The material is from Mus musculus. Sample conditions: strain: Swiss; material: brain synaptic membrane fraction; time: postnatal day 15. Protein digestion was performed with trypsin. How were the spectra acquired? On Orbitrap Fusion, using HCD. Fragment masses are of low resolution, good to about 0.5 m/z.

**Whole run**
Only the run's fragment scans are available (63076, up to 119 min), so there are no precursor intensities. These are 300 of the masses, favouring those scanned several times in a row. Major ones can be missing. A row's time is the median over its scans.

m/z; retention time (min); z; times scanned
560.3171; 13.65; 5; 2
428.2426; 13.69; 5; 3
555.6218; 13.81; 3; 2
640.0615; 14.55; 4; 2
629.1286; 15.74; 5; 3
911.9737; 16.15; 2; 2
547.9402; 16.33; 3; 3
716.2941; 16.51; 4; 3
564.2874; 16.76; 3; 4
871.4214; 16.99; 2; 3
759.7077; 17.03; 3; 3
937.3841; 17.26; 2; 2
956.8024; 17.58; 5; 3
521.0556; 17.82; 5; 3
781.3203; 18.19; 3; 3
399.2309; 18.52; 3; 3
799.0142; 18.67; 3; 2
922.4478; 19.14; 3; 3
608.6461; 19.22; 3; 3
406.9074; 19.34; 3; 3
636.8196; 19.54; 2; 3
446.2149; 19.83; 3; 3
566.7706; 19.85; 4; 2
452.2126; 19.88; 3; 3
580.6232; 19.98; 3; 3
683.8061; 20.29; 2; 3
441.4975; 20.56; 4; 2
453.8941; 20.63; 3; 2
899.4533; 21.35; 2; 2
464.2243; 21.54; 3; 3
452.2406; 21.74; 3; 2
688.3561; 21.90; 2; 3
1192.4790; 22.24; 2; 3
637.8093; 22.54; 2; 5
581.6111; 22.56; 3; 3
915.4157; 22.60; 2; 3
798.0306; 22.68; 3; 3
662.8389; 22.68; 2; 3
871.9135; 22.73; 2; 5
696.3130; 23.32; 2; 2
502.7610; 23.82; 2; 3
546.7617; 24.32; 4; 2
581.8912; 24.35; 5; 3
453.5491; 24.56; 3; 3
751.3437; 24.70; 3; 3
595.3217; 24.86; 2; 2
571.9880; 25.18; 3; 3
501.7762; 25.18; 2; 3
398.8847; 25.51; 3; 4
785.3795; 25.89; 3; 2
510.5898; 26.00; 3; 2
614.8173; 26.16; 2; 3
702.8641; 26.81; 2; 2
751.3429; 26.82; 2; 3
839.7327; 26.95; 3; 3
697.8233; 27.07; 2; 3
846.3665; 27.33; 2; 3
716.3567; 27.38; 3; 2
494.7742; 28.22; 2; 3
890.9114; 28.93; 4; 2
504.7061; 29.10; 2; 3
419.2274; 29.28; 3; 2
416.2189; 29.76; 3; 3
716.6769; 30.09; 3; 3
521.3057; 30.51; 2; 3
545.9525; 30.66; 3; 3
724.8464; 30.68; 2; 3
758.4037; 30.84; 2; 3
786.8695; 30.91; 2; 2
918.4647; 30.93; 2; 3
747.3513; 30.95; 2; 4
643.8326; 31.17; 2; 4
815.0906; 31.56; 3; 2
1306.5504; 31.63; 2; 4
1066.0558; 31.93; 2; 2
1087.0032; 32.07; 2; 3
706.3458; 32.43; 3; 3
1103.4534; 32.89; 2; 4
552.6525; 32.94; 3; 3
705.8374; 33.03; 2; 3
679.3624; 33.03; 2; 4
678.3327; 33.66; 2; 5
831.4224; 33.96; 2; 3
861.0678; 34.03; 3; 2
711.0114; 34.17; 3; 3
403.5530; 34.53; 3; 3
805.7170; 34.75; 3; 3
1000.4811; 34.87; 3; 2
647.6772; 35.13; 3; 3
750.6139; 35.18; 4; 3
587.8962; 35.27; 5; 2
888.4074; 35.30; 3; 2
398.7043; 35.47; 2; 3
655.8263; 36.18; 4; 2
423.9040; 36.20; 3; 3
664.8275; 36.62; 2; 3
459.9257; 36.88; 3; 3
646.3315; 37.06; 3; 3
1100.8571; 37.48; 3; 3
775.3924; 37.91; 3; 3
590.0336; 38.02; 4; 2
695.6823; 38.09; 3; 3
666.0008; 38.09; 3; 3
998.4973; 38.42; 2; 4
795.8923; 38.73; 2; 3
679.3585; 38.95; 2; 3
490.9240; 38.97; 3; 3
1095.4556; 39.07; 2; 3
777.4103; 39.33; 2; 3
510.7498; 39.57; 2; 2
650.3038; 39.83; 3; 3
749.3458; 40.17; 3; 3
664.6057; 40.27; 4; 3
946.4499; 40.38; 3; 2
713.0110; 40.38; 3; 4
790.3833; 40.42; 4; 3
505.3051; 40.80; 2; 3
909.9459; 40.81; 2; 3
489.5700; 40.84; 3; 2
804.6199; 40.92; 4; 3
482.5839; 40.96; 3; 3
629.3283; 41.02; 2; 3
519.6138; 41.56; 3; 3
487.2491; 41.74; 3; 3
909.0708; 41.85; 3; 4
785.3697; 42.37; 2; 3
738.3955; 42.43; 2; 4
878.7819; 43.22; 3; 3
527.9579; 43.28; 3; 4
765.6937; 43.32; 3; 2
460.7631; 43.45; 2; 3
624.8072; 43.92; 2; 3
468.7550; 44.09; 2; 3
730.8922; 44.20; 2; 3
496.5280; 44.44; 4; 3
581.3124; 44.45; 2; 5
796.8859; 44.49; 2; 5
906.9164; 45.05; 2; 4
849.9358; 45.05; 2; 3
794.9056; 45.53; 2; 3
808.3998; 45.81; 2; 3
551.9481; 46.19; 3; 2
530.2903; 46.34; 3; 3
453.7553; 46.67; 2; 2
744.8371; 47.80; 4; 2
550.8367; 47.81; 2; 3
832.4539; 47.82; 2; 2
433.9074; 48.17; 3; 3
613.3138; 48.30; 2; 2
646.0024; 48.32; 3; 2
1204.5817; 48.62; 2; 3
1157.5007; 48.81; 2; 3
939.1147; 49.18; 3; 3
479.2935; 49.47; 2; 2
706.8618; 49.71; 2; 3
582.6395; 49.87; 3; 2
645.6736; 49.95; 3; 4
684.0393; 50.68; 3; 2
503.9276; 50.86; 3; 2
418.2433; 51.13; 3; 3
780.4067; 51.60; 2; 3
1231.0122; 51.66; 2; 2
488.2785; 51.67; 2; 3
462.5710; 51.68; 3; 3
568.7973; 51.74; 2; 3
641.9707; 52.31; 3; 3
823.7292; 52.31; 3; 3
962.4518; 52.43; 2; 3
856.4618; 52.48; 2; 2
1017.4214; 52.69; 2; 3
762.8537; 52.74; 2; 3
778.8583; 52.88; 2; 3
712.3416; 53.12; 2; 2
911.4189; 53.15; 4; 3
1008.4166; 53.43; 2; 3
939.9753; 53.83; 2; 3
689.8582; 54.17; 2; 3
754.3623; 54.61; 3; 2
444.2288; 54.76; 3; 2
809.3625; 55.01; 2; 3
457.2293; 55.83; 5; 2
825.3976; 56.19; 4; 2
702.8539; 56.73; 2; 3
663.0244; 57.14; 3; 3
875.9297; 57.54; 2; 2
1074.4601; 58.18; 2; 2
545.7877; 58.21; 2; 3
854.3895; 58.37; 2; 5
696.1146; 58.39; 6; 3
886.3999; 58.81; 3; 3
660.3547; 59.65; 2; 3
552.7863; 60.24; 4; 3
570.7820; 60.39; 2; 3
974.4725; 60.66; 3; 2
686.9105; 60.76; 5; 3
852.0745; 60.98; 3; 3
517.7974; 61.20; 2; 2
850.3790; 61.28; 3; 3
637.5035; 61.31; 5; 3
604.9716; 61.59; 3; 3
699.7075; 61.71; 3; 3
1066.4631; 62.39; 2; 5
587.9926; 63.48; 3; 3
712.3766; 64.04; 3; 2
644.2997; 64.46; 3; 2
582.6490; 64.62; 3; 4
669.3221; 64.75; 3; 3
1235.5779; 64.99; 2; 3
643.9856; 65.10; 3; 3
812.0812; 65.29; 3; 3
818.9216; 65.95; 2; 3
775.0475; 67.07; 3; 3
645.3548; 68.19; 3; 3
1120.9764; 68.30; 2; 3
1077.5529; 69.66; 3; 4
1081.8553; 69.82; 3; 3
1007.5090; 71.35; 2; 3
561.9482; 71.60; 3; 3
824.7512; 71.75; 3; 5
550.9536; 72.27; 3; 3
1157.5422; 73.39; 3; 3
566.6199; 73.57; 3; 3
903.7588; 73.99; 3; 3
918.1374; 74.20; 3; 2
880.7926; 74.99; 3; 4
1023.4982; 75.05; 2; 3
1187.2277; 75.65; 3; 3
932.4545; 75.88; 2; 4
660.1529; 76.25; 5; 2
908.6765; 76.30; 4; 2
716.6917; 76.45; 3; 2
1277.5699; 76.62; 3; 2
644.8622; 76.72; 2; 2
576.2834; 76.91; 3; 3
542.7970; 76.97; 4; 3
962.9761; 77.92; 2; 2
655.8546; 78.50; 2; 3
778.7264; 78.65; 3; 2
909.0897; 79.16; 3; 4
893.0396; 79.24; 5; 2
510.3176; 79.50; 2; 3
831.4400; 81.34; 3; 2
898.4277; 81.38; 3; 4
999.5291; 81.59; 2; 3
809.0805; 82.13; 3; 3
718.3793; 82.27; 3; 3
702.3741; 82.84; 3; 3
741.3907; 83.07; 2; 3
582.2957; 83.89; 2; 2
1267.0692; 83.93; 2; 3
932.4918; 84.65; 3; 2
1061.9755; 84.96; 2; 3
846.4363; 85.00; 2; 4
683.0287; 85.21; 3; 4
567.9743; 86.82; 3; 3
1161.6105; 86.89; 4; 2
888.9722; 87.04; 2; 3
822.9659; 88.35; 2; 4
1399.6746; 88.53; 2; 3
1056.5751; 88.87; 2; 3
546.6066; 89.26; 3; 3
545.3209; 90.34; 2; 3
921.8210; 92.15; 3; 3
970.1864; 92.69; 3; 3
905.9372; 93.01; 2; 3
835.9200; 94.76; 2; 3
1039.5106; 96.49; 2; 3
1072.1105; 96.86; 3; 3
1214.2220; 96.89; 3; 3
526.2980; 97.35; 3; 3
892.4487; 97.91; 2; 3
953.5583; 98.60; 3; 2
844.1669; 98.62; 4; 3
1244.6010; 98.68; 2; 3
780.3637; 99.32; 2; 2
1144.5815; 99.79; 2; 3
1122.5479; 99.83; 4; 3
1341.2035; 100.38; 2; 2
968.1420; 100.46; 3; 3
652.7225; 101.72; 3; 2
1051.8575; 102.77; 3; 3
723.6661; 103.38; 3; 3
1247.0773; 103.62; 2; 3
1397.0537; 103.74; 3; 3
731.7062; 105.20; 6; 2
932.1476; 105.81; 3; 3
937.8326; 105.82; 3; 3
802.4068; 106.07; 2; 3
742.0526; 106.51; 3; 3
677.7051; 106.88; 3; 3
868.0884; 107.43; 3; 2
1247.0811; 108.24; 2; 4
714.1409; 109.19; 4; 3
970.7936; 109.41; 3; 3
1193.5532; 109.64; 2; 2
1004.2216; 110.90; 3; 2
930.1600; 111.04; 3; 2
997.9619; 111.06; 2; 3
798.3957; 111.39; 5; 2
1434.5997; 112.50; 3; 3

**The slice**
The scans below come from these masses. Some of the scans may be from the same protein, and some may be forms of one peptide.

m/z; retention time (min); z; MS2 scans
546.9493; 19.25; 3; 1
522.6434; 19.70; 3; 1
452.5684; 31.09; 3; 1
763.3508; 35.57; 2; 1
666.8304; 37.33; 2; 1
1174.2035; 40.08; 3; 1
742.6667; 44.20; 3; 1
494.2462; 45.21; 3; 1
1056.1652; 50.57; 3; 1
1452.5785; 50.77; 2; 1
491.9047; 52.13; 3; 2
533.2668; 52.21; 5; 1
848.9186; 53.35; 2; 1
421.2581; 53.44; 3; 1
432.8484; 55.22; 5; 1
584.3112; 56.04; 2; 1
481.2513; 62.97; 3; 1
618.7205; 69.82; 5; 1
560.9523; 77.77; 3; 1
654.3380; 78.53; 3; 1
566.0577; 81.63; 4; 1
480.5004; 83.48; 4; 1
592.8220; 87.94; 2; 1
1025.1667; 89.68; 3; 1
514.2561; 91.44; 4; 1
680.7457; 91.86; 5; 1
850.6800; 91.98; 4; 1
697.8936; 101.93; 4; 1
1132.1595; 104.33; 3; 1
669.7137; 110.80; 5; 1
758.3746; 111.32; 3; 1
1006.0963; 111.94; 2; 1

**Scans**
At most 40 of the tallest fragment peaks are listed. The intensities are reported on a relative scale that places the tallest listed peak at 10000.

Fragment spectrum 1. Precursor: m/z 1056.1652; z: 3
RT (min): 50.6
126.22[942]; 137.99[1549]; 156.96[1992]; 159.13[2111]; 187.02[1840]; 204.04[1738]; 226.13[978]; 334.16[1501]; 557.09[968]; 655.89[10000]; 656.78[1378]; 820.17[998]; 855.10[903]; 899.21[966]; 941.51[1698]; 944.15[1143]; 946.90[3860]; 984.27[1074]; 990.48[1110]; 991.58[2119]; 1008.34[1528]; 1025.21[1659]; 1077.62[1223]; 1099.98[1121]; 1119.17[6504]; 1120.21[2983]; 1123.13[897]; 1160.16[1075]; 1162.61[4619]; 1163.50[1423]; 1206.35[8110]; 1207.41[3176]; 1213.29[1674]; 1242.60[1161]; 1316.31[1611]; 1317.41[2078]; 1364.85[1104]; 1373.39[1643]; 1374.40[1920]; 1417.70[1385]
Explained peaks: 159.13: a2, 187.02: b2, 226.13: y2-H2O, 334.16: b3, 655.89: y14++, 1008.34: b10-H2O, 1025.21: b20++, 1119.17: y23++, 1162.61: y24++, 1206.35: y25++, 1316.31: y27++, 1364.85: b28++, 1373.39: y28++
Best hit: SVFSNGYSSPGMRPDVSSPPSSSSTATGPPPK isolated at M+1
Est. probability: 0.85
Not ruled out: none
Protein: Glucocorticoid receptor (Nr3c1, P06537)

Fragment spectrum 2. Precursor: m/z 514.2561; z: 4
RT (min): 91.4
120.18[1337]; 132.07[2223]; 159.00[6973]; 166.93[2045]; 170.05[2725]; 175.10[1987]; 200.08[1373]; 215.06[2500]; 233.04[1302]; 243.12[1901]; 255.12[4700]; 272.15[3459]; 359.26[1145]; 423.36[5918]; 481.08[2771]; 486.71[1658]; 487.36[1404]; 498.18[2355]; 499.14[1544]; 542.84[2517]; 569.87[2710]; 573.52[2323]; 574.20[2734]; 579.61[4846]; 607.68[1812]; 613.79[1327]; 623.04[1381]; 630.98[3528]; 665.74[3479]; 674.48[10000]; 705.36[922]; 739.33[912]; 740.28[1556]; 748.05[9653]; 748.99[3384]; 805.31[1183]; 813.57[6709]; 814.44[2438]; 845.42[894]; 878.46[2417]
Explained peaks: 120.18: immonium F, 159.00: immonium W, 175.10: y1, 272.15: a2, 359.26: y5++, 423.36: y6++, 481.08: y7++, 542.84: y12+++, 574.20: y8++, 630.98: y9++, 674.48: y10++, 748.05: y11++, 813.57: y12++, 845.42: y6
Best hit: WLEMFSNWDKWLSRR
Est. probability: 0.99
Not ruled out: none
Protein: TBC1 domain family member 10B (Tbc1d10b, Q8BHL3)

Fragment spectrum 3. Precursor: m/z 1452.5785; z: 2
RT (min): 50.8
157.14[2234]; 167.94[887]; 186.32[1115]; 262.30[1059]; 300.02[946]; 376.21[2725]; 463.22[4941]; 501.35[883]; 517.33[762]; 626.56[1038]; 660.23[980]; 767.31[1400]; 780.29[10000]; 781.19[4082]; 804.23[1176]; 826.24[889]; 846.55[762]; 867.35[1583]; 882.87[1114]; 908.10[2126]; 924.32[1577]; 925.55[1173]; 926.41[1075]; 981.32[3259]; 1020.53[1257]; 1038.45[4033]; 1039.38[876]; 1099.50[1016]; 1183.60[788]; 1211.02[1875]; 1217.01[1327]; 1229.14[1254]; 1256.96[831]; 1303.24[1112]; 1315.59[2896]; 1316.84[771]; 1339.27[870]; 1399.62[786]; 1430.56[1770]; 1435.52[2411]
Explained peaks: 157.14: y1-H2O, 262.30: y2, 376.21: y4, 463.22: y5, 780.29: y8, 781.19: y8 isotope, 804.23: b11-H2O, 867.35: y9, 924.32: y10, 981.32: y11, 1038.45: y12, 1039.38: y12 isotope, 1099.50: b13, 1183.60: y13-H2O, 1256.96: y28++, 1315.59: y15, 1430.56: y16
Best hit: GGGGYGGSGDGYNGFGNDGGYGGGSPGYSGGSR
Est. probability: 0.90
Not ruled out: none
Protein: a variant or close relative of Heterogeneous nuclear ribonucleoprotein A1 (Hnrnpa1, P49312)

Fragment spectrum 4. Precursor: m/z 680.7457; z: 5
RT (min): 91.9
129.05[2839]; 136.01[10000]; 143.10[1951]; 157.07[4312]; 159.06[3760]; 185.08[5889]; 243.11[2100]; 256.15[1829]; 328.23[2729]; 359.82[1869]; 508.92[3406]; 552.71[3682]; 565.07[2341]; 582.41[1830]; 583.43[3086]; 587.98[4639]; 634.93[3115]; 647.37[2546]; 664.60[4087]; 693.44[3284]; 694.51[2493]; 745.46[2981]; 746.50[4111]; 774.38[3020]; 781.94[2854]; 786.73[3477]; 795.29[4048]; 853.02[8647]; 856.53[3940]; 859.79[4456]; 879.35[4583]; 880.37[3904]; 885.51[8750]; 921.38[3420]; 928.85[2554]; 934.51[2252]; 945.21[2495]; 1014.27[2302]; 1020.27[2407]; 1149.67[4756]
Explained peaks: 136.01: immonium Y, 157.07: y1-H2O, 159.06: immonium W, 243.11: b4++, 508.92: y7++, 583.43: b5, 587.98: y9++, 693.44: y5, 746.50: b6, 786.73: y19+++, 879.35: y6, 885.51: y22+++, 945.21: y15++
Best hit: LKEIVYPSIDESHWLSNVDGTHWLEYIR
Est. probability: 0.90
Not ruled out: none
Protein: Phosphatidylinositol-3-phosphate phosphatase MTMR1 (Mtmr1, Q9Z2C4)

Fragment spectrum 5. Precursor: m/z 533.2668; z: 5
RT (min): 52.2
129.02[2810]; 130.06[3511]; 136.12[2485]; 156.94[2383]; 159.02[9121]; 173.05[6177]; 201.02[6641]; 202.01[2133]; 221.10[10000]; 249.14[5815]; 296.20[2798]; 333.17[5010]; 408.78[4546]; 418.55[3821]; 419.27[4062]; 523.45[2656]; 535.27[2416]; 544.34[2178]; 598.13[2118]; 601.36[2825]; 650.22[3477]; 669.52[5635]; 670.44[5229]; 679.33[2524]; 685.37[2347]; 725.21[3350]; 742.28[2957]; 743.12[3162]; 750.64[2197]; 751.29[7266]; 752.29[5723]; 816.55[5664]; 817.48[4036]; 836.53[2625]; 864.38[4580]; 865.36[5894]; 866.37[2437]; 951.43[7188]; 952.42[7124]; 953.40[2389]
Explained peaks: no ion series assigned
Best hit: not identified

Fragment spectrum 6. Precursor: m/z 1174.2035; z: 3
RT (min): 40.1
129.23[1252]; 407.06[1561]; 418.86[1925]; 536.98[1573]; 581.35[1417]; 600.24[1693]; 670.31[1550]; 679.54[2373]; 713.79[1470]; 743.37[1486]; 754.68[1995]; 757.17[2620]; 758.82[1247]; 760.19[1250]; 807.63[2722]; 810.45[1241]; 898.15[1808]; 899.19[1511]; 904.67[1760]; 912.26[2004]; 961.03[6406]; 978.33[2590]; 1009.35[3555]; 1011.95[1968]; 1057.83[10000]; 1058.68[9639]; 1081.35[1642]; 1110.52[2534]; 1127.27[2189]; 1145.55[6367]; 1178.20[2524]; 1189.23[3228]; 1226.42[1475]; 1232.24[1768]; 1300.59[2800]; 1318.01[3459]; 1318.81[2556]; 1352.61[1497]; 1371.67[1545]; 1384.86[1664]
Explained peaks: no ion series assigned
Best hit: no peptide assigned

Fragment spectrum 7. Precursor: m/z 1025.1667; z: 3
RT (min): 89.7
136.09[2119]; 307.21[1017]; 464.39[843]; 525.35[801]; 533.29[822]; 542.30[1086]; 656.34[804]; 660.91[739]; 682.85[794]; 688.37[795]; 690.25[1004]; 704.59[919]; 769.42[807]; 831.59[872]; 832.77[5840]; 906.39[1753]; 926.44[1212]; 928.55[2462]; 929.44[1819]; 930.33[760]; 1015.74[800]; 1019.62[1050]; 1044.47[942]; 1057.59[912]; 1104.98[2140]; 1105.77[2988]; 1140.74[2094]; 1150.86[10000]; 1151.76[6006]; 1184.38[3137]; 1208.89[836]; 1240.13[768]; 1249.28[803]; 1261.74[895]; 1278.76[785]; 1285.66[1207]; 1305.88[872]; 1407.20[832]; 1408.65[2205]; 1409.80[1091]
Explained peaks: 136.09: immonium Y, 307.21: a4, 464.39: b5, 525.35: y4-NH3, 542.30: y4, 682.85: y17+++, 690.25: b7-NH3, 769.42: y6, 906.39: y7, 1019.62: y8, 1104.98: y18++, 1140.74: y19++, 1184.38: y20++, 1261.74: y10, 1305.88: y22++, 1408.65: y11, 1409.80: y11 isotope
Best hit: GGGYENESAYPNAELIFLEIHNIHVMR
Est. probability: 0.90
Not ruled out: none
Protein: Phosphatidylinositol-3-phosphate phosphatase MTMR1 (Mtmr1, Q9Z2C4)

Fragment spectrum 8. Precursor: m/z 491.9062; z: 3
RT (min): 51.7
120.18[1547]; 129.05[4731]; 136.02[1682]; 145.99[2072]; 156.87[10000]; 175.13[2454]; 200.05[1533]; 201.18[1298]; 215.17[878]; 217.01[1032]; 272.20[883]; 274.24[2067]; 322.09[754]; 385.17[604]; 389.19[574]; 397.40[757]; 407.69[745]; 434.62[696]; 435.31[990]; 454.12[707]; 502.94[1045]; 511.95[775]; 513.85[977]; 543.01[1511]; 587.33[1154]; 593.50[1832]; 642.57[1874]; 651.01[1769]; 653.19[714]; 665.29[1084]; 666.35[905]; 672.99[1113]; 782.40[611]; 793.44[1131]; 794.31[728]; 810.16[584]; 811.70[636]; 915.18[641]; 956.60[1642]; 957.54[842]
Explained peaks: 120.18: immonium F, 136.02: immonium Y, 145.99: a1, 175.13: y1, 322.09: y2, 397.40: y6++, 435.31: y3, 543.01: y8++, 593.50: y9++, 651.01: y10++, 665.29: y5, 793.44: y6, 794.31: y6 isotope, 956.60: y7, 957.54: y7 isotope
Best hit: [Acetyl]-MDTKYKDDLFR
Est. probability: 0.99
Not ruled out: none
Protein: Spermatogenesis-associated protein 2 (Spata2, Q8K004)

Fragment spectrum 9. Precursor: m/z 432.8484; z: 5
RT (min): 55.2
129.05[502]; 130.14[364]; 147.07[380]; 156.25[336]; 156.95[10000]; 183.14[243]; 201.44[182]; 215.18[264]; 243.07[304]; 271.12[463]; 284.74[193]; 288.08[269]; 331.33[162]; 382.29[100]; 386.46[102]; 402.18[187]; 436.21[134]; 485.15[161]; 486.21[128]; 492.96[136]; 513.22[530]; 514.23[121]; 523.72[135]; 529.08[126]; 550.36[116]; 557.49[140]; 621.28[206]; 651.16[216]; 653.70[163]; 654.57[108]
Explained peaks: 129.05: y1-H2O, 147.07: y1, 243.07: y2-NH3, 271.12: b2-NH3, 288.08: b2, 513.22: b4, 514.23: b4 isotope
Best hit: MRPQMPIHQNLKELLAIK
Est. probability: 0.90
Not ruled out: none
Protein: Phosphatidylinositol-3-phosphate phosphatase MTMR1 (Mtmr1, Q9Z2C4)

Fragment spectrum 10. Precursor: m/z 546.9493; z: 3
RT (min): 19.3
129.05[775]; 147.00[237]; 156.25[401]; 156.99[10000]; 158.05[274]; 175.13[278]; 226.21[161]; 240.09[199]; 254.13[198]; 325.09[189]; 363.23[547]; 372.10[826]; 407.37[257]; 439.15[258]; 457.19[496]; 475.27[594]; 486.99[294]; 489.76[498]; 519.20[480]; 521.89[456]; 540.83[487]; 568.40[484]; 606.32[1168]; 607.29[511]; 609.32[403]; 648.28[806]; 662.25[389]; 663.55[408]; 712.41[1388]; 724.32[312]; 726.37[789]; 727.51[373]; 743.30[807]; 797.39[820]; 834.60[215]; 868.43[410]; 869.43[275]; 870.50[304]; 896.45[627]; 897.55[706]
Explained peaks: 129.05: a1, 156.99: y1-H2O, 175.13: y1, 226.21: a2, 254.13: b2, 372.10: y7++, 519.20: y5, 606.32: y6, 607.29: y6 isotope, 726.37: b6, 727.51: b6 isotope, 743.30: y7, 797.39: b7, 896.45: b8
Best hit: RPPPYDAVHSGSLSR
Est. probability: 0.99
Not ruled out: none
Protein: Neuronal tyrosine-phosphorylated phosphoinositide-3-kinase adapter 2 (Nyap2, Q8BM65)

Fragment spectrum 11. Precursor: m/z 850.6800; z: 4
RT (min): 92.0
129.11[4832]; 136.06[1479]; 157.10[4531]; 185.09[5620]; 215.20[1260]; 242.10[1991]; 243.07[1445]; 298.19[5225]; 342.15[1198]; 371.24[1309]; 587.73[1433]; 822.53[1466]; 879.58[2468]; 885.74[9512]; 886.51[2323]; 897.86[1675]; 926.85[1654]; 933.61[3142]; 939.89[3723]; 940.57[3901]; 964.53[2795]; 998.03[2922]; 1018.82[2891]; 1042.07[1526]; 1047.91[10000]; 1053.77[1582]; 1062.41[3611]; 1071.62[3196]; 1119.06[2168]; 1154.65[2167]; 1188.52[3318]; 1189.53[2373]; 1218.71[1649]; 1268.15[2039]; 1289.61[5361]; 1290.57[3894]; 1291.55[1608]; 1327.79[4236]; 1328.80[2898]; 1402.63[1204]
The same neutral mass as scan 4, in a different charge state and at about the same time. Recurring here: scan 4's y6, y9++ and y22+++.
Explained peaks: 136.06: immonium Y, 157.10: y1-H2O, 242.10: b2, 371.24: b3, 587.73: y9++, 879.58: y6, 885.74: y22+++, 939.89: y23+++, 1053.77: y26+++, 1289.61: y10, 1290.57: y10 isotope, 1327.79: y22++
Best hit: LKEIVYPSIDESHWLSNVDGTHWLEYIR
Est. probability: 0.90
Not ruled out: none
Protein: Phosphatidylinositol-3-phosphate phosphatase MTMR1 (Mtmr1, Q9Z2C4)

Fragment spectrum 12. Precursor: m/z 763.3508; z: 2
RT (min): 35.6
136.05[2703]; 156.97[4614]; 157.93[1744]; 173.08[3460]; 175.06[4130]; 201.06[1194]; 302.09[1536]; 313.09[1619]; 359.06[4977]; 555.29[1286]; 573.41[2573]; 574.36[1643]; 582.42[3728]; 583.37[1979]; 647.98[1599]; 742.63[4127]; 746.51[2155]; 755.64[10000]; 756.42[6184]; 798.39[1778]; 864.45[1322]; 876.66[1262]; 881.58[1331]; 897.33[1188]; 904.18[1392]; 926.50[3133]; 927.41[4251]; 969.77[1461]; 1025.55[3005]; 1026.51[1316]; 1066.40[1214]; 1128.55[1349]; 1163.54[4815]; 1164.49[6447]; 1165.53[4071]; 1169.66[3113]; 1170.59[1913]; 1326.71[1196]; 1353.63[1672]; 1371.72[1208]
Explained peaks: 173.08: b2, 175.06: y1, 359.06: b4, 864.45: y8, 1066.40: b11, 1353.63: y13
Best hit: GDVSCAEVASFVADR
Est. probability: 0.90
Not ruled out: none
Protein: SAC3 domain-containing protein 1 (Sac3d1, A6H687)

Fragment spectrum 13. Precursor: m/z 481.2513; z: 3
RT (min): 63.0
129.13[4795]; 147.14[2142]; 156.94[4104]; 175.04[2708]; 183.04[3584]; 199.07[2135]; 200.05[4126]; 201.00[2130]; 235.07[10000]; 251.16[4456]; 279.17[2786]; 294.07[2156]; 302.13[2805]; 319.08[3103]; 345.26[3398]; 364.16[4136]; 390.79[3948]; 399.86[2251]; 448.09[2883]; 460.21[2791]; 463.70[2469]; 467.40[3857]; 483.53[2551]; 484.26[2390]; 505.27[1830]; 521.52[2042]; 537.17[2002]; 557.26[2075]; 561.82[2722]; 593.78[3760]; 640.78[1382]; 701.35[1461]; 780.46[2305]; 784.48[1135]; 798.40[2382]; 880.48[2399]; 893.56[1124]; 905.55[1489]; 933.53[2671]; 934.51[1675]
Explained peaks: 156.94: y1-H2O, 175.04: y1, 279.17: y4++, 302.13: b3-NH3, 319.08: b3, 390.79: b8-H2O++, 399.86: b8++, 521.52: b10++, 537.17: b5, 557.26: y4, 798.40: b8, 905.55: y8
Best hit: CSKAFGCTSRLIR
Est. probability: 0.98
Not ruled out: none
Protein: Zinc finger protein 7 (Zfp7, Q3TFZ4)

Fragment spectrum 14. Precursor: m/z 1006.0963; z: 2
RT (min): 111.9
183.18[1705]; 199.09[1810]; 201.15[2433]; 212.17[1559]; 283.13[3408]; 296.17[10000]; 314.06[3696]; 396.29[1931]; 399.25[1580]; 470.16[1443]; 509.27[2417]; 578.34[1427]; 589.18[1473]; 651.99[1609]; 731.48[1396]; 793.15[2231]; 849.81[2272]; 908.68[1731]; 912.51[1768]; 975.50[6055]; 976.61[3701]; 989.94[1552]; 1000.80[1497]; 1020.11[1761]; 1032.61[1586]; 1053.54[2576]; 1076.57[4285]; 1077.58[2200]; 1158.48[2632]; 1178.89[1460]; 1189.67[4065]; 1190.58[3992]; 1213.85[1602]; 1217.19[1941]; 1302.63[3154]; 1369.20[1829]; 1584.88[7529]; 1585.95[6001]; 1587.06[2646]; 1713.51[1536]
Explained peaks: 183.18: b2-H2O, 201.15: b2, 296.17: b3-H2O, 314.06: b3, 399.25: a4, 651.99: y12++, 793.15: y15++, 849.81: y16++, 975.50: y9, 976.61: y9 isotope, 1076.57: y10, 1077.58: y10 isotope, 1189.67: y11, 1302.63: y12, 1584.88: y15, 1585.95: y15 isotope
Best hit: VTILPNALITPLISSSMIK
Est. probability: 0.90
Not ruled out: none
Protein: Nuclear factor of activated T-cells 5 (Nfat5, Q9WV30)

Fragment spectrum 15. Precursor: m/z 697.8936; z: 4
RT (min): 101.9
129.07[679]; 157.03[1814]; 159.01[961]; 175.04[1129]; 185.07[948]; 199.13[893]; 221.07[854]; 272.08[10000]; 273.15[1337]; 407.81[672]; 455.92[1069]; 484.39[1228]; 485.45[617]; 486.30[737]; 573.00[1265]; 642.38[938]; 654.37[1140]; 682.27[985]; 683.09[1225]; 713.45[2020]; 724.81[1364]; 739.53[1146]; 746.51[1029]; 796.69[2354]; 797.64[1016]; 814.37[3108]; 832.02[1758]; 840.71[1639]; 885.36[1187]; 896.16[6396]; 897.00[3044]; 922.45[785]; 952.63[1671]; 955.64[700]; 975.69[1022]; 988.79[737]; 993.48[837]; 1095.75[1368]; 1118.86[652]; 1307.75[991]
Explained peaks: 157.03: y1-H2O, 175.04: y1, 272.08: y2, 407.81: y8++, 455.92: b8++, 484.39: b4, 486.30: y4, 682.27: b12++, 713.45: y14++ or y7, 796.69: b14++, 814.37: y8, 832.02: b15++, 885.36: y9, 896.16: b16++, 952.63: b17++, 1095.75: b21++ or y21-H2O++, 1307.75: b25++
Best hit: KELIPAEEALRLLDAQLATGGIVDPR
Est. probability: 0.99
Not ruled out: none
Protein: Plectin (Plec, Q9QXS1)

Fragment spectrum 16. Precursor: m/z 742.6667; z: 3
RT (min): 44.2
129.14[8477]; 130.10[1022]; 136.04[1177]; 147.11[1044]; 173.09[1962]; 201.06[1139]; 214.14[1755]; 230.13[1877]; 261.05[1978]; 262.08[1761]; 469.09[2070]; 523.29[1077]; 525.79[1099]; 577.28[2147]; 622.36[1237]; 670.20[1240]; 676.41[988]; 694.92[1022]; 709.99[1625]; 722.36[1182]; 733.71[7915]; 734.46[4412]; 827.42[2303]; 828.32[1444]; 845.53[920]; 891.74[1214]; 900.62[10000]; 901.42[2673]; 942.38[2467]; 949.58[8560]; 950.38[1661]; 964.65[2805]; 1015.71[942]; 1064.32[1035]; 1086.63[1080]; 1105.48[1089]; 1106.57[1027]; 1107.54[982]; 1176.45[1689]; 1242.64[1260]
Explained peaks: 136.04: immonium Y, 173.09: a2, 201.06: b2, 214.14: b4++, 525.79: b9++, 577.28: y4, 694.92: b13-H3PO4++, 722.36: y5-H2O, 827.42: y6, 828.32: y6 isotope, 900.62: y15-H3PO4++ or y14++, 942.38: y7, 949.58: y15++, 964.65: y16-H3PO4++, 1064.32: y17++, 1105.48: y8, 1176.45: y9
Best hit: VTKPSRS[Phospho]VDAYDSYWESR
Est. probability: 0.60
Not ruled out: VTKPS[Phospho]RSVDAYDSYWESR (prob. 0.35)
The fragments leave the site open.
Protein: Spermatogenesis-associated protein 2 (Spata2, Q8K004)

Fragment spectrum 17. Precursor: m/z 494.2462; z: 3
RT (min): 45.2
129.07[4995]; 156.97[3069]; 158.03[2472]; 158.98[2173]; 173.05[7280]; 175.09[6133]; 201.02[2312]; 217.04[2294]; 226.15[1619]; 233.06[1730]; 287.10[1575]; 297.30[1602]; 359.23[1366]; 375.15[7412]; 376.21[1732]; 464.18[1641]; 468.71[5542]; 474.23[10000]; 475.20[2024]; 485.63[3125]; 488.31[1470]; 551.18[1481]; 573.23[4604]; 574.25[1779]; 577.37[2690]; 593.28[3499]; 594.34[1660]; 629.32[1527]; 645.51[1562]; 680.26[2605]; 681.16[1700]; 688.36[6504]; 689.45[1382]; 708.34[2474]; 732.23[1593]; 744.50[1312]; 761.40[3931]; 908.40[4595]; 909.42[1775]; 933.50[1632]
Explained peaks: 175.09: y1, 226.15: b2-H2O, 233.06: b4++, 287.10: y2-NH3 or y5++, 375.15: y3, 376.21: y3 isotope, 464.18: b4, 474.23: y4, 475.20: y4 isotope, 488.31: p-H2O+++, 551.18: b5, 573.23: y5, 574.25: y5 isotope, 680.26: b6, 688.36: y6, 689.45: y6 isotope, 908.40: b8, 909.42: b8 isotope
Best hit: DKGYSELDVVAER
Est. probability: 0.98
Not ruled out: none
Protein: Spermatogenesis-associated protein 2 (Spata2, Q8K004)

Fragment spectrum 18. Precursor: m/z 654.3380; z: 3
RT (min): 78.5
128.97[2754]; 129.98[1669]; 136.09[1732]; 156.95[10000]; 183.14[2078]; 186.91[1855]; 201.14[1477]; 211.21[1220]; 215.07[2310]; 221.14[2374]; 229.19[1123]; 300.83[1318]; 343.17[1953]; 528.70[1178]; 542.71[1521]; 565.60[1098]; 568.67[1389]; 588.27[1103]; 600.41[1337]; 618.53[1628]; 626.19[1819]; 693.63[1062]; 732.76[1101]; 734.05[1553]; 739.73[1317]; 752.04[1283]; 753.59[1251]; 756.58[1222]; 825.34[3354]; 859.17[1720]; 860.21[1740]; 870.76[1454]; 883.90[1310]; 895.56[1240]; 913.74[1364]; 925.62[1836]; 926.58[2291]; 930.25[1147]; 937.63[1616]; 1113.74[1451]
Explained peaks: 156.95: y1-H2O, 626.19: b12++, 825.34: y7, 925.62: b9, 937.63: y17++
Best hit: SGPVNVDKKNPDLMGHPR
Est. probability: 0.90
Not ruled out: none
Protein: Vinculin/alpha-catenin family member 1 (Vinac1, A2AP89)

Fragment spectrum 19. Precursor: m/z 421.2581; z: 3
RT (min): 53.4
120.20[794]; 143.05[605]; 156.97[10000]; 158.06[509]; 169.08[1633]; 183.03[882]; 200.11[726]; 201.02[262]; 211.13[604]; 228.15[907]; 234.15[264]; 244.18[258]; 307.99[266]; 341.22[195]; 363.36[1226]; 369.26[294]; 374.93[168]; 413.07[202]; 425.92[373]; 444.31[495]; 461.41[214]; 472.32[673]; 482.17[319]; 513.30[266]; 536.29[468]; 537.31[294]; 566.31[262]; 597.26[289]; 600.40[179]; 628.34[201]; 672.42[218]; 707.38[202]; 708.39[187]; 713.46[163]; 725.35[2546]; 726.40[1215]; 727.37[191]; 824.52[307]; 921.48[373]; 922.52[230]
Explained peaks: 200.11: a2, 211.13: b2-NH3, 228.15: b2, 244.18: y2, 341.22: b3, 363.36: y6++, 444.31: b8-H2O++, 461.41: y8++, 513.30: y4, 537.31: b5, 628.34: y5, 707.38: y6-H2O, 725.35: y6, 726.40: y6 isotope, 824.52: y7, 921.48: y8, 922.52: y8 isotope
Best hit: LNLPVPDRIPK
Est. probability: 0.99
Not ruled out: none
Protein: Cilia- and flagella-associated protein 97 (Cfap97, Q6ZPR1)

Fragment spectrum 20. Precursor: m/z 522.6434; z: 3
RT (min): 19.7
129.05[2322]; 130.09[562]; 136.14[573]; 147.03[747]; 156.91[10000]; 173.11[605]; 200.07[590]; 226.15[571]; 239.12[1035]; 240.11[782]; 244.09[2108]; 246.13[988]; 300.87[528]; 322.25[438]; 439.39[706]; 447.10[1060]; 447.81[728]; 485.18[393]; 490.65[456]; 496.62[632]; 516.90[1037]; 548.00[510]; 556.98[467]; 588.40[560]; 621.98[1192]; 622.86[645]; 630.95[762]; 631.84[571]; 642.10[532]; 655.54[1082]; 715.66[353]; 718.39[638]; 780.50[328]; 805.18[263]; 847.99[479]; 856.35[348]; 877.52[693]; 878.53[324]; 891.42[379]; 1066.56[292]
Explained peaks: 129.05: y1-H2O or b2++, 147.03: y1, 226.15: y2-H2O, 239.12: b2-H2O, 244.09: y2, 439.39: y9++, 516.90: p-H2O+++, 556.98: b11++, 621.98: y6, 622.86: y6 isotope, 655.54: y13++, 780.50: y8, 856.35: b8-NH3, 877.52: y9, 878.53: y9 isotope
Best hit: QKPVVHPSAPAPLPK
Est. probability: 0.99
Not ruled out: none
Protein: CAP-Gly domain-containing linker protein 3 (Clip3, B9EHT4)

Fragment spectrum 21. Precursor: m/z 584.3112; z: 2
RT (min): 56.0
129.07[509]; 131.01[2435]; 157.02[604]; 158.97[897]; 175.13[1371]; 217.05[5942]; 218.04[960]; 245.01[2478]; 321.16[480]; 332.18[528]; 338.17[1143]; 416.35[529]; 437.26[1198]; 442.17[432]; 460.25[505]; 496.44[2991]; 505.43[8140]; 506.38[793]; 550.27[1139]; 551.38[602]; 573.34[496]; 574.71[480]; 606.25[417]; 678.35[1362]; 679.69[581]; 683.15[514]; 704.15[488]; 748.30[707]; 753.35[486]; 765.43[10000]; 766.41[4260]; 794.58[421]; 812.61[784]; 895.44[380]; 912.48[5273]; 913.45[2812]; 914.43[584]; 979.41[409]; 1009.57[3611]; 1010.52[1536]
Explained peaks: 131.01: a2, 157.02: y1-H2O, 158.97: b2, 175.13: y1, 321.16: y2-NH3, 338.17: y2, 437.26: y3, 496.44: y8-H2O++, 505.43: y8++, 550.27: y4, 678.35: y5, 748.30: y6-NH3, 765.43: y6, 766.41: y6 isotope, 895.44: y7-NH3, 912.48: y7, 913.45: y7 isotope, 1009.57: y8, 1010.52: y8 isotope
Best hit: SAPFSQLVYR
Est. probability: 0.99
Not ruled out: none
Protein: Spermatogenesis-associated protein 2 (Spata2, Q8K004)

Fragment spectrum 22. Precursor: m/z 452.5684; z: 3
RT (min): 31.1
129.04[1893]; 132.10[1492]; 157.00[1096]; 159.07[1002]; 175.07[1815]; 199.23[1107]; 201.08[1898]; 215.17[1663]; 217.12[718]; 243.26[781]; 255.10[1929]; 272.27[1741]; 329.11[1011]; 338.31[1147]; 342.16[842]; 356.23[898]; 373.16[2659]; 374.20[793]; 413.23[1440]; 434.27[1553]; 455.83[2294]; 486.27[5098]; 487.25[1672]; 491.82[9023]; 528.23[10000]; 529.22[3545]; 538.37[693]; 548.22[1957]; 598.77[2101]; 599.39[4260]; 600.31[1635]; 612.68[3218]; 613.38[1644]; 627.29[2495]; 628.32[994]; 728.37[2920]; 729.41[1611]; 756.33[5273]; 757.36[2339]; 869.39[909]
Explained peaks: no ion series assigned
Best hit: not identified

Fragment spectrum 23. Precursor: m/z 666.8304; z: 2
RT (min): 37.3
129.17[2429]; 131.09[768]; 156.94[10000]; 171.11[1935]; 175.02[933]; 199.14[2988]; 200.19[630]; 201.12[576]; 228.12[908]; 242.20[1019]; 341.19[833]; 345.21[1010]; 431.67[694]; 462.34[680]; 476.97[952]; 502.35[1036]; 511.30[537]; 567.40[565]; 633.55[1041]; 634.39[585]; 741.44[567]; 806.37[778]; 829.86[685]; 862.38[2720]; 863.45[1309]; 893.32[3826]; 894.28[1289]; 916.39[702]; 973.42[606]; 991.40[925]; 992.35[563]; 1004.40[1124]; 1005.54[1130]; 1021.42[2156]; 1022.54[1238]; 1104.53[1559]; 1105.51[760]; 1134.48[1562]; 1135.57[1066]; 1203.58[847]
Explained peaks: 156.94: y1-H2O, 171.11: a2, 175.02: y1, 199.14: b2, 462.34: y4, 502.35: y9-H2O++, 511.30: y9++, 806.37: y7, 893.32: y8, 894.28: y8 isotope, 1004.40: y9-NH3, 1021.42: y9, 1022.54: y9 isotope, 1134.48: y10, 1135.57: y10 isotope
Best hit: VVIQSNDDIACR
Est. probability: 0.99
Not ruled out: none
Protein: Ubiquitin carboxyl-terminal hydrolase 9X (Usp9x, P70398)

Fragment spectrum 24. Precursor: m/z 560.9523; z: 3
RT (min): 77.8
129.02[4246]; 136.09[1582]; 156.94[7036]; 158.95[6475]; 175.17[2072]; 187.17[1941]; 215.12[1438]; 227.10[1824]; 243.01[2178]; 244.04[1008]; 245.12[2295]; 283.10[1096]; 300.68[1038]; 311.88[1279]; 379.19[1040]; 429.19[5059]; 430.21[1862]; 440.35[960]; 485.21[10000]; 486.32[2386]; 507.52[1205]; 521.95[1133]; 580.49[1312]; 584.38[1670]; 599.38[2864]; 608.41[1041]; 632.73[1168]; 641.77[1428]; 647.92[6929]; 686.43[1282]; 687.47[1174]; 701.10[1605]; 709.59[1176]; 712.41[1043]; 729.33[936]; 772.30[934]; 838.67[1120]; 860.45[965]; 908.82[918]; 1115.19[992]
Explained peaks: 136.09: immonium Y, 156.94: y1-H2O, 175.17: y1, 187.17: a2, 215.12: b2, 243.01: y4++, 429.19: b4, 430.21: b4 isotope, 599.38: b11++, 647.92: b12++
Best hit: TILTGDCCYINPLVR
Est. probability: 0.90
Not ruled out: none
Protein: Phospholipid phosphatase-related protein type 5 (Plppr5, Q8BJ52)

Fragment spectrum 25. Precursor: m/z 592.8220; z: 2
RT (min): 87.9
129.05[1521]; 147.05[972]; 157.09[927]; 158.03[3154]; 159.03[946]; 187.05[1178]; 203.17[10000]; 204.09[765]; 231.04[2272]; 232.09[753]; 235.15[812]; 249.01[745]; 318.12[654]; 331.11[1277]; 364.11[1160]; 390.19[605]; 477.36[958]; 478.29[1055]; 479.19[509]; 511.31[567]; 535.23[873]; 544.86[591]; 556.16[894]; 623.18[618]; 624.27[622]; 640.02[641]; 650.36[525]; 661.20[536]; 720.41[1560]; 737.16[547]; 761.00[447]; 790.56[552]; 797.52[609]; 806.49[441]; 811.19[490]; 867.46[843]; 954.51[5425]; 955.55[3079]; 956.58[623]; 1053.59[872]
Explained peaks: 129.05: y1-H2O, 147.05: y1, 203.17: a2, 231.04: b2, 318.12: b3, 331.11: y3, 478.29: y4, 720.41: y6, 867.46: y7, 954.51: y8, 955.55: y8 isotope, 1053.59: y9
Best hit: MVSFELFLAK
Est. probability: 0.99
Not ruled out: none
Protein: Spermatogenesis-associated protein 2 (Spata2, Q8K004)

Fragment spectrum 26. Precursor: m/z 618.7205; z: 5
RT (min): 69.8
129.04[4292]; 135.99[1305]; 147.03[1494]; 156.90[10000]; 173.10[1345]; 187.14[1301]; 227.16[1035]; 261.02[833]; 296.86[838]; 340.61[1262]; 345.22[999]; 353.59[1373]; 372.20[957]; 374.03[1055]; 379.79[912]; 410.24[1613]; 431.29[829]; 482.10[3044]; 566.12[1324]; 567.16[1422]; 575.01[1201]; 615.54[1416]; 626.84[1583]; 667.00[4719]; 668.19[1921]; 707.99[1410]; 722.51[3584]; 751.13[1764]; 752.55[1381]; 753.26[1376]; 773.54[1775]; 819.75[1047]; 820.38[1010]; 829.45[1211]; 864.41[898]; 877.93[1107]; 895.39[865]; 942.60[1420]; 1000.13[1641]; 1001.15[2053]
Explained peaks: 129.04: y1-H2O, 147.03: y1, 261.02: y2-NH3, 340.61: b6++, 482.10: b9++, 566.12: b5, 667.00: y18+++, 707.99: b13++, 722.51: y13++, 751.13: b7, 773.54: b14++, 829.45: y15-H2O++, 864.41: b8, 1000.13: y18++
Best hit: INHSNNAIVKPPEMTPQAAAKELEEVMK
Est. probability: 0.90
Not ruled out: none
Protein: Splicing regulatory glutamine/lysine-rich protein 1 (Srek1, Q8BZX4)

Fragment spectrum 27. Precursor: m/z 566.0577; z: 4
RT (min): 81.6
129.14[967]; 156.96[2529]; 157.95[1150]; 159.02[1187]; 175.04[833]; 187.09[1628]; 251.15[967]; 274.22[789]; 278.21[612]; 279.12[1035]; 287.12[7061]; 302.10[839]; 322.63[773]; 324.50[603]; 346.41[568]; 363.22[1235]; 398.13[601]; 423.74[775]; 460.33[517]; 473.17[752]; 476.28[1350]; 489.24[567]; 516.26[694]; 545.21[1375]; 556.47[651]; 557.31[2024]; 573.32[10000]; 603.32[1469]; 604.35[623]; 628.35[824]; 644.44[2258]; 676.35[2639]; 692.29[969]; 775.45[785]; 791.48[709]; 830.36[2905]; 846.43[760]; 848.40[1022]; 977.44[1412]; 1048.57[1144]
Explained peaks: 156.96: y1-H2O or y2++, 159.02: immonium W, 175.04: y1, 187.09: a2, 274.22: b5++, 302.10: y5++, 603.32: y5, 604.35: y5 isotope, 676.35: b6, 830.36: b14++
Best hit: TIKGFEALIEKEWISFGHR
Est. probability: 0.90
Not ruled out: none
Protein: Phosphatidylinositol-3-phosphate phosphatase MTMR1 (Mtmr1, Q9Z2C4)

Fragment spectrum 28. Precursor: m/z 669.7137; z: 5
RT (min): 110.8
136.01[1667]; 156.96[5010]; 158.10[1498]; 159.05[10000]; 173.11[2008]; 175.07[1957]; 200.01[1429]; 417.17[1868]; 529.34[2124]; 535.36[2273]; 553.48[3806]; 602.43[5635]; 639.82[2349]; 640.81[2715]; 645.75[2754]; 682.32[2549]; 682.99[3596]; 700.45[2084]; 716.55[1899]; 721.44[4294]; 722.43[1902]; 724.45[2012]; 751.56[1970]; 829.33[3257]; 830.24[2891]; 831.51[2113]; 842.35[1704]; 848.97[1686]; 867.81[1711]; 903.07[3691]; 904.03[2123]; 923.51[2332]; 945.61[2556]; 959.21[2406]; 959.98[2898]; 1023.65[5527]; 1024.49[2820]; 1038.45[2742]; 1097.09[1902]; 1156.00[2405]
Explained peaks: 156.96: b2, 159.05: immonium W, 175.07: y1, 417.17: b8++, 535.36: y4, 553.48: b16+++, 602.43: b17+++, 682.99: b19+++, 721.44: y5, 722.43: y5 isotope, 724.45: b14++, 829.33: b16++, 842.35: b23+++, 903.07: b17++, 923.51: y7, 1023.65: b19++, 1038.45: y8, 1097.09: b20++
Best hit: VGHGDDNHADADRSPIFLQFIDCVWQMTR isolated at M+1
Est. probability: 0.98
Not ruled out: none
Protein: Phosphatidylinositol-3-phosphate phosphatase MTMR1 (Mtmr1, Q9Z2C4)

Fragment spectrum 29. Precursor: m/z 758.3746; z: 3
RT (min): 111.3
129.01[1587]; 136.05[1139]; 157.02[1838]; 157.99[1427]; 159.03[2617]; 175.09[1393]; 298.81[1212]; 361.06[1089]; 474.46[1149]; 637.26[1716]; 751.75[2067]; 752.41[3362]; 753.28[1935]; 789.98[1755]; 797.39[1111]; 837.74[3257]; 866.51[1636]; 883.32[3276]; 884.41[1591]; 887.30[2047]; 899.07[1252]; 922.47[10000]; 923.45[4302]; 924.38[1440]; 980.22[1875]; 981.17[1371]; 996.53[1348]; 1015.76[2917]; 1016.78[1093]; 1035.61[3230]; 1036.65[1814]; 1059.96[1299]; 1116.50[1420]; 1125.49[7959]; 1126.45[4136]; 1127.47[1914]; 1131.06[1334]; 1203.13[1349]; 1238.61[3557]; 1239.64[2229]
Explained peaks: 136.05: immonium Y, 159.03: immonium W, 175.09: y1, 637.26: y4, 752.41: y5, 753.28: y5 isotope, 883.32: b7, 884.41: b7 isotope, 922.47: y7, 923.45: y7 isotope, 996.53: b8, 1035.61: y8, 1036.65: y8 isotope, 1125.49: b9, 1126.45: b9 isotope, 1238.61: b10, 1239.64: b10 isotope
Best hit: RAYMMDDLELIGLDYLWR
Est. probability: 0.99
Not ruled out: none
Protein: Ubiquitin carboxyl-terminal hydrolase 9X (Usp9x, P70398)

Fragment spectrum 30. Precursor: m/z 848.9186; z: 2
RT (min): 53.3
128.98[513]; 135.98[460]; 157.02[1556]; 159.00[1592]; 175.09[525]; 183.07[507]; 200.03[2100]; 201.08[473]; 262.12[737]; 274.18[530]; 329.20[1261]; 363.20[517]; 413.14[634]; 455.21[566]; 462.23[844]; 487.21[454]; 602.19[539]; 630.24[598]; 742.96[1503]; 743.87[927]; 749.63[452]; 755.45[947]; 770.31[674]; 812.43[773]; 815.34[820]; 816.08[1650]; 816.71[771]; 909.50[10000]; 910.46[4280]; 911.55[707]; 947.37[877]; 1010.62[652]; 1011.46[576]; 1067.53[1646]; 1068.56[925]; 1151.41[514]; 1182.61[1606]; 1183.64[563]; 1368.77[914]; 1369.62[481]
Explained peaks: 157.02: y1-H2O, 159.00: immonium W, 175.09: y1, 183.07: b2-NH3, 200.03: b2, 262.12: y2, 329.20: b3, 363.20: y3, 455.21: y9++, 462.23: y4, 487.21: a4, 602.19: a5, 630.24: b5, 749.63: y14++, 755.45: y7, 770.31: b7-H2O, 812.43: y8, 909.50: y9, 910.46: y9 isotope, 1010.62: y10, 1067.53: y11, 1068.56: y11 isotope, 1182.61: y12, 1183.64: y12 isotope, 1368.77: y13, 1369.62: y13 isotope
Best hit: AQEWDGTPGPPVVTSR
Est. probability: 0.99
Not ruled out: none
Protein: Neuronal tyrosine-phosphorylated phosphoinositide-3-kinase adapter 2 (Nyap2, Q8BM65)

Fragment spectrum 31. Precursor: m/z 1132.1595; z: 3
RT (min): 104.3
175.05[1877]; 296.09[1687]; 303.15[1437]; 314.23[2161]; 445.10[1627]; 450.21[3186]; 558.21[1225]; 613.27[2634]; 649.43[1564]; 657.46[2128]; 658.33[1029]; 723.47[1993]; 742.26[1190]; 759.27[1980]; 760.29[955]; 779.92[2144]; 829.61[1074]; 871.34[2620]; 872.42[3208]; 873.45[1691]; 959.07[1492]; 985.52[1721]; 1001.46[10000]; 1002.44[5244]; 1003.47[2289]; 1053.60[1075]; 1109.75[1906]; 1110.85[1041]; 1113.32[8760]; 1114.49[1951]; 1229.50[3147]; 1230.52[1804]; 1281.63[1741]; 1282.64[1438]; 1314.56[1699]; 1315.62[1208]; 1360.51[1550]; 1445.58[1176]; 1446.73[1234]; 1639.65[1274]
Explained peaks: no ion series assigned
Best hit: unknown

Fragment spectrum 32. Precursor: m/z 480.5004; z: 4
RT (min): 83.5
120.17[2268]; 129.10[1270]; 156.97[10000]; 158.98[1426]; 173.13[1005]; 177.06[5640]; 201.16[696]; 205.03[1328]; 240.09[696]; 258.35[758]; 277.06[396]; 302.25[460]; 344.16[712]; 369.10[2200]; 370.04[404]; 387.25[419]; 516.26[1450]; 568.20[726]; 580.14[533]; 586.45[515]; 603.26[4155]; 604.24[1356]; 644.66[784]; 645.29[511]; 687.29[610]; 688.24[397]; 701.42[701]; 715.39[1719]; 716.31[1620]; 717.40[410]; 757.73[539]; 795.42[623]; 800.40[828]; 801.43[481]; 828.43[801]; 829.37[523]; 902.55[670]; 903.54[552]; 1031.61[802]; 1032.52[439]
Explained peaks: 120.17: immonium F, 156.97: y1-H2O or y2++, 158.98: immonium W, 177.06: a2, 205.03: b2, 302.25: y5++, 369.10: y3, 370.04: y3 isotope, 516.26: y4, 580.14: y9++, 603.26: y5, 604.24: y5 isotope, 644.66: y10++, 701.42: y11++, 716.31: y6, 717.40: y6 isotope, 757.73: y12++, 795.42: b14-H2O++, 902.55: y7, 1031.61: y8, 1032.52: y8 isotope
Best hit: GFEALIEKEWISFGHR
Est. probability: 0.99
Not ruled out: none
Protein: Phosphatidylinositol-3-phosphate phosphatase MTMR1 (Mtmr1, Q9Z2C4)

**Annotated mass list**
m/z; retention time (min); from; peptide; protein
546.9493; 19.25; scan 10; RPPPYDAVHSGSLSR; Nyap2
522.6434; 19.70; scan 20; QKPVVHPSAPAPLPK; Clip3
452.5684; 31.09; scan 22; unknown; -
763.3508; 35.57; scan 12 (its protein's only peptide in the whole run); GDVSCAEVASFVADR; Sac3d1 (rests on one peptide)
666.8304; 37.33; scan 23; VVIQSNDDIACR; Usp9x
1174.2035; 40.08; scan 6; unknown; -
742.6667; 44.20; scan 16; VTKPSRS[Phospho]VDAYDSYWESR (site uncertain); Spata2
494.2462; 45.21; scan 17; DKGYSELDVVAER; Spata2
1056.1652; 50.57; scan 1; SVFSNGYSSPGMRPDVSSPPSSSSTATGPPPK isolated at M+1; Nr3c1
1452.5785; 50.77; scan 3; GGGGYGGSGDGYNGFGNDGGYGGGSPGYSGGSR; a variant or close relative of Hnrnpa1
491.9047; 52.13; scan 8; [Acetyl]-MDTKYKDDLFR; Spata2
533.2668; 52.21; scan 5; unknown; -
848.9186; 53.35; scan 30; AQEWDGTPGPPVVTSR; Nyap2
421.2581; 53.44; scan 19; LNLPVPDRIPK; Cfap97
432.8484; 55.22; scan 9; MRPQMPIHQNLKELLAIK; Mtmr1
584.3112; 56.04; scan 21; SAPFSQLVYR; Spata2
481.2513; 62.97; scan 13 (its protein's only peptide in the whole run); CSKAFGCTSRLIR; Zfp7 (rests on one peptide)
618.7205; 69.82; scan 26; INHSNNAIVKPPEMTPQAAAKELEEVMK; Srek1
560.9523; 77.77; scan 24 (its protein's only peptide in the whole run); TILTGDCCYINPLVR; Plppr5 (rests on one peptide)
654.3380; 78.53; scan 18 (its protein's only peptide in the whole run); SGPVNVDKKNPDLMGHPR; Vinac1 (rests on one peptide)
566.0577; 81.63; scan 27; TIKGFEALIEKEWISFGHR; Mtmr1
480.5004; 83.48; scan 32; GFEALIEKEWISFGHR; Mtmr1
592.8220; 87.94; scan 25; MVSFELFLAK; Spata2
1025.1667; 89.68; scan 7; GGGYENESAYPNAELIFLEIHNIHVMR; Mtmr1
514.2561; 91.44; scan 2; WLEMFSNWDKWLSRR; Tbc1d10b
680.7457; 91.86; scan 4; LKEIVYPSIDESHWLSNVDGTHWLEYIR; Mtmr1
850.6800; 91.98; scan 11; LKEIVYPSIDESHWLSNVDGTHWLEYIR; Mtmr1
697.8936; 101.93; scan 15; KELIPAEEALRLLDAQLATGGIVDPR; Plec
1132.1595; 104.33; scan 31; unknown; -
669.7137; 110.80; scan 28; VGHGDDNHADADRSPIFLQFIDCVWQMTR isolated at M+1; Mtmr1
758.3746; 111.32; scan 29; RAYMMDDLELIGLDYLWR; Usp9x
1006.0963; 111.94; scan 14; VTILPNALITPLISSSMIK; Nfat5

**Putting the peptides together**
- Scans 4, 7, 9, 11, 27, 28 and 32: 6 peptides of Phosphatidylinositol-3-phosphate phosphatase MTMR1 (Mtmr1, Q9Z2C4). These scans cover residues 359-385, 391-418, 466-484, 489-517 and 612-629 of its 669 residues.
- Scans 8, 16, 17, 21 and 25: 5 peptides of Spermatogenesis-associated protein 2 (Spata2, Q8K004). These scans cover residues 1-11, 155-164, 179-191, 241-258 and 506-515 of its 515 residues.
- Scans 10 and 30: 2 peptides of Neuronal tyrosine-phosphorylated phosphoinositide-3-kinase adapter 2 (Nyap2, Q8BM65). These scans cover residues 482-496 and 606-621 of its 682 residues.
- Scans 23 and 29: 2 peptides of Ubiquitin carboxyl-terminal hydrolase 9X (Usp9x, P70398). These scans cover residues 759-788 of its 2559 residues.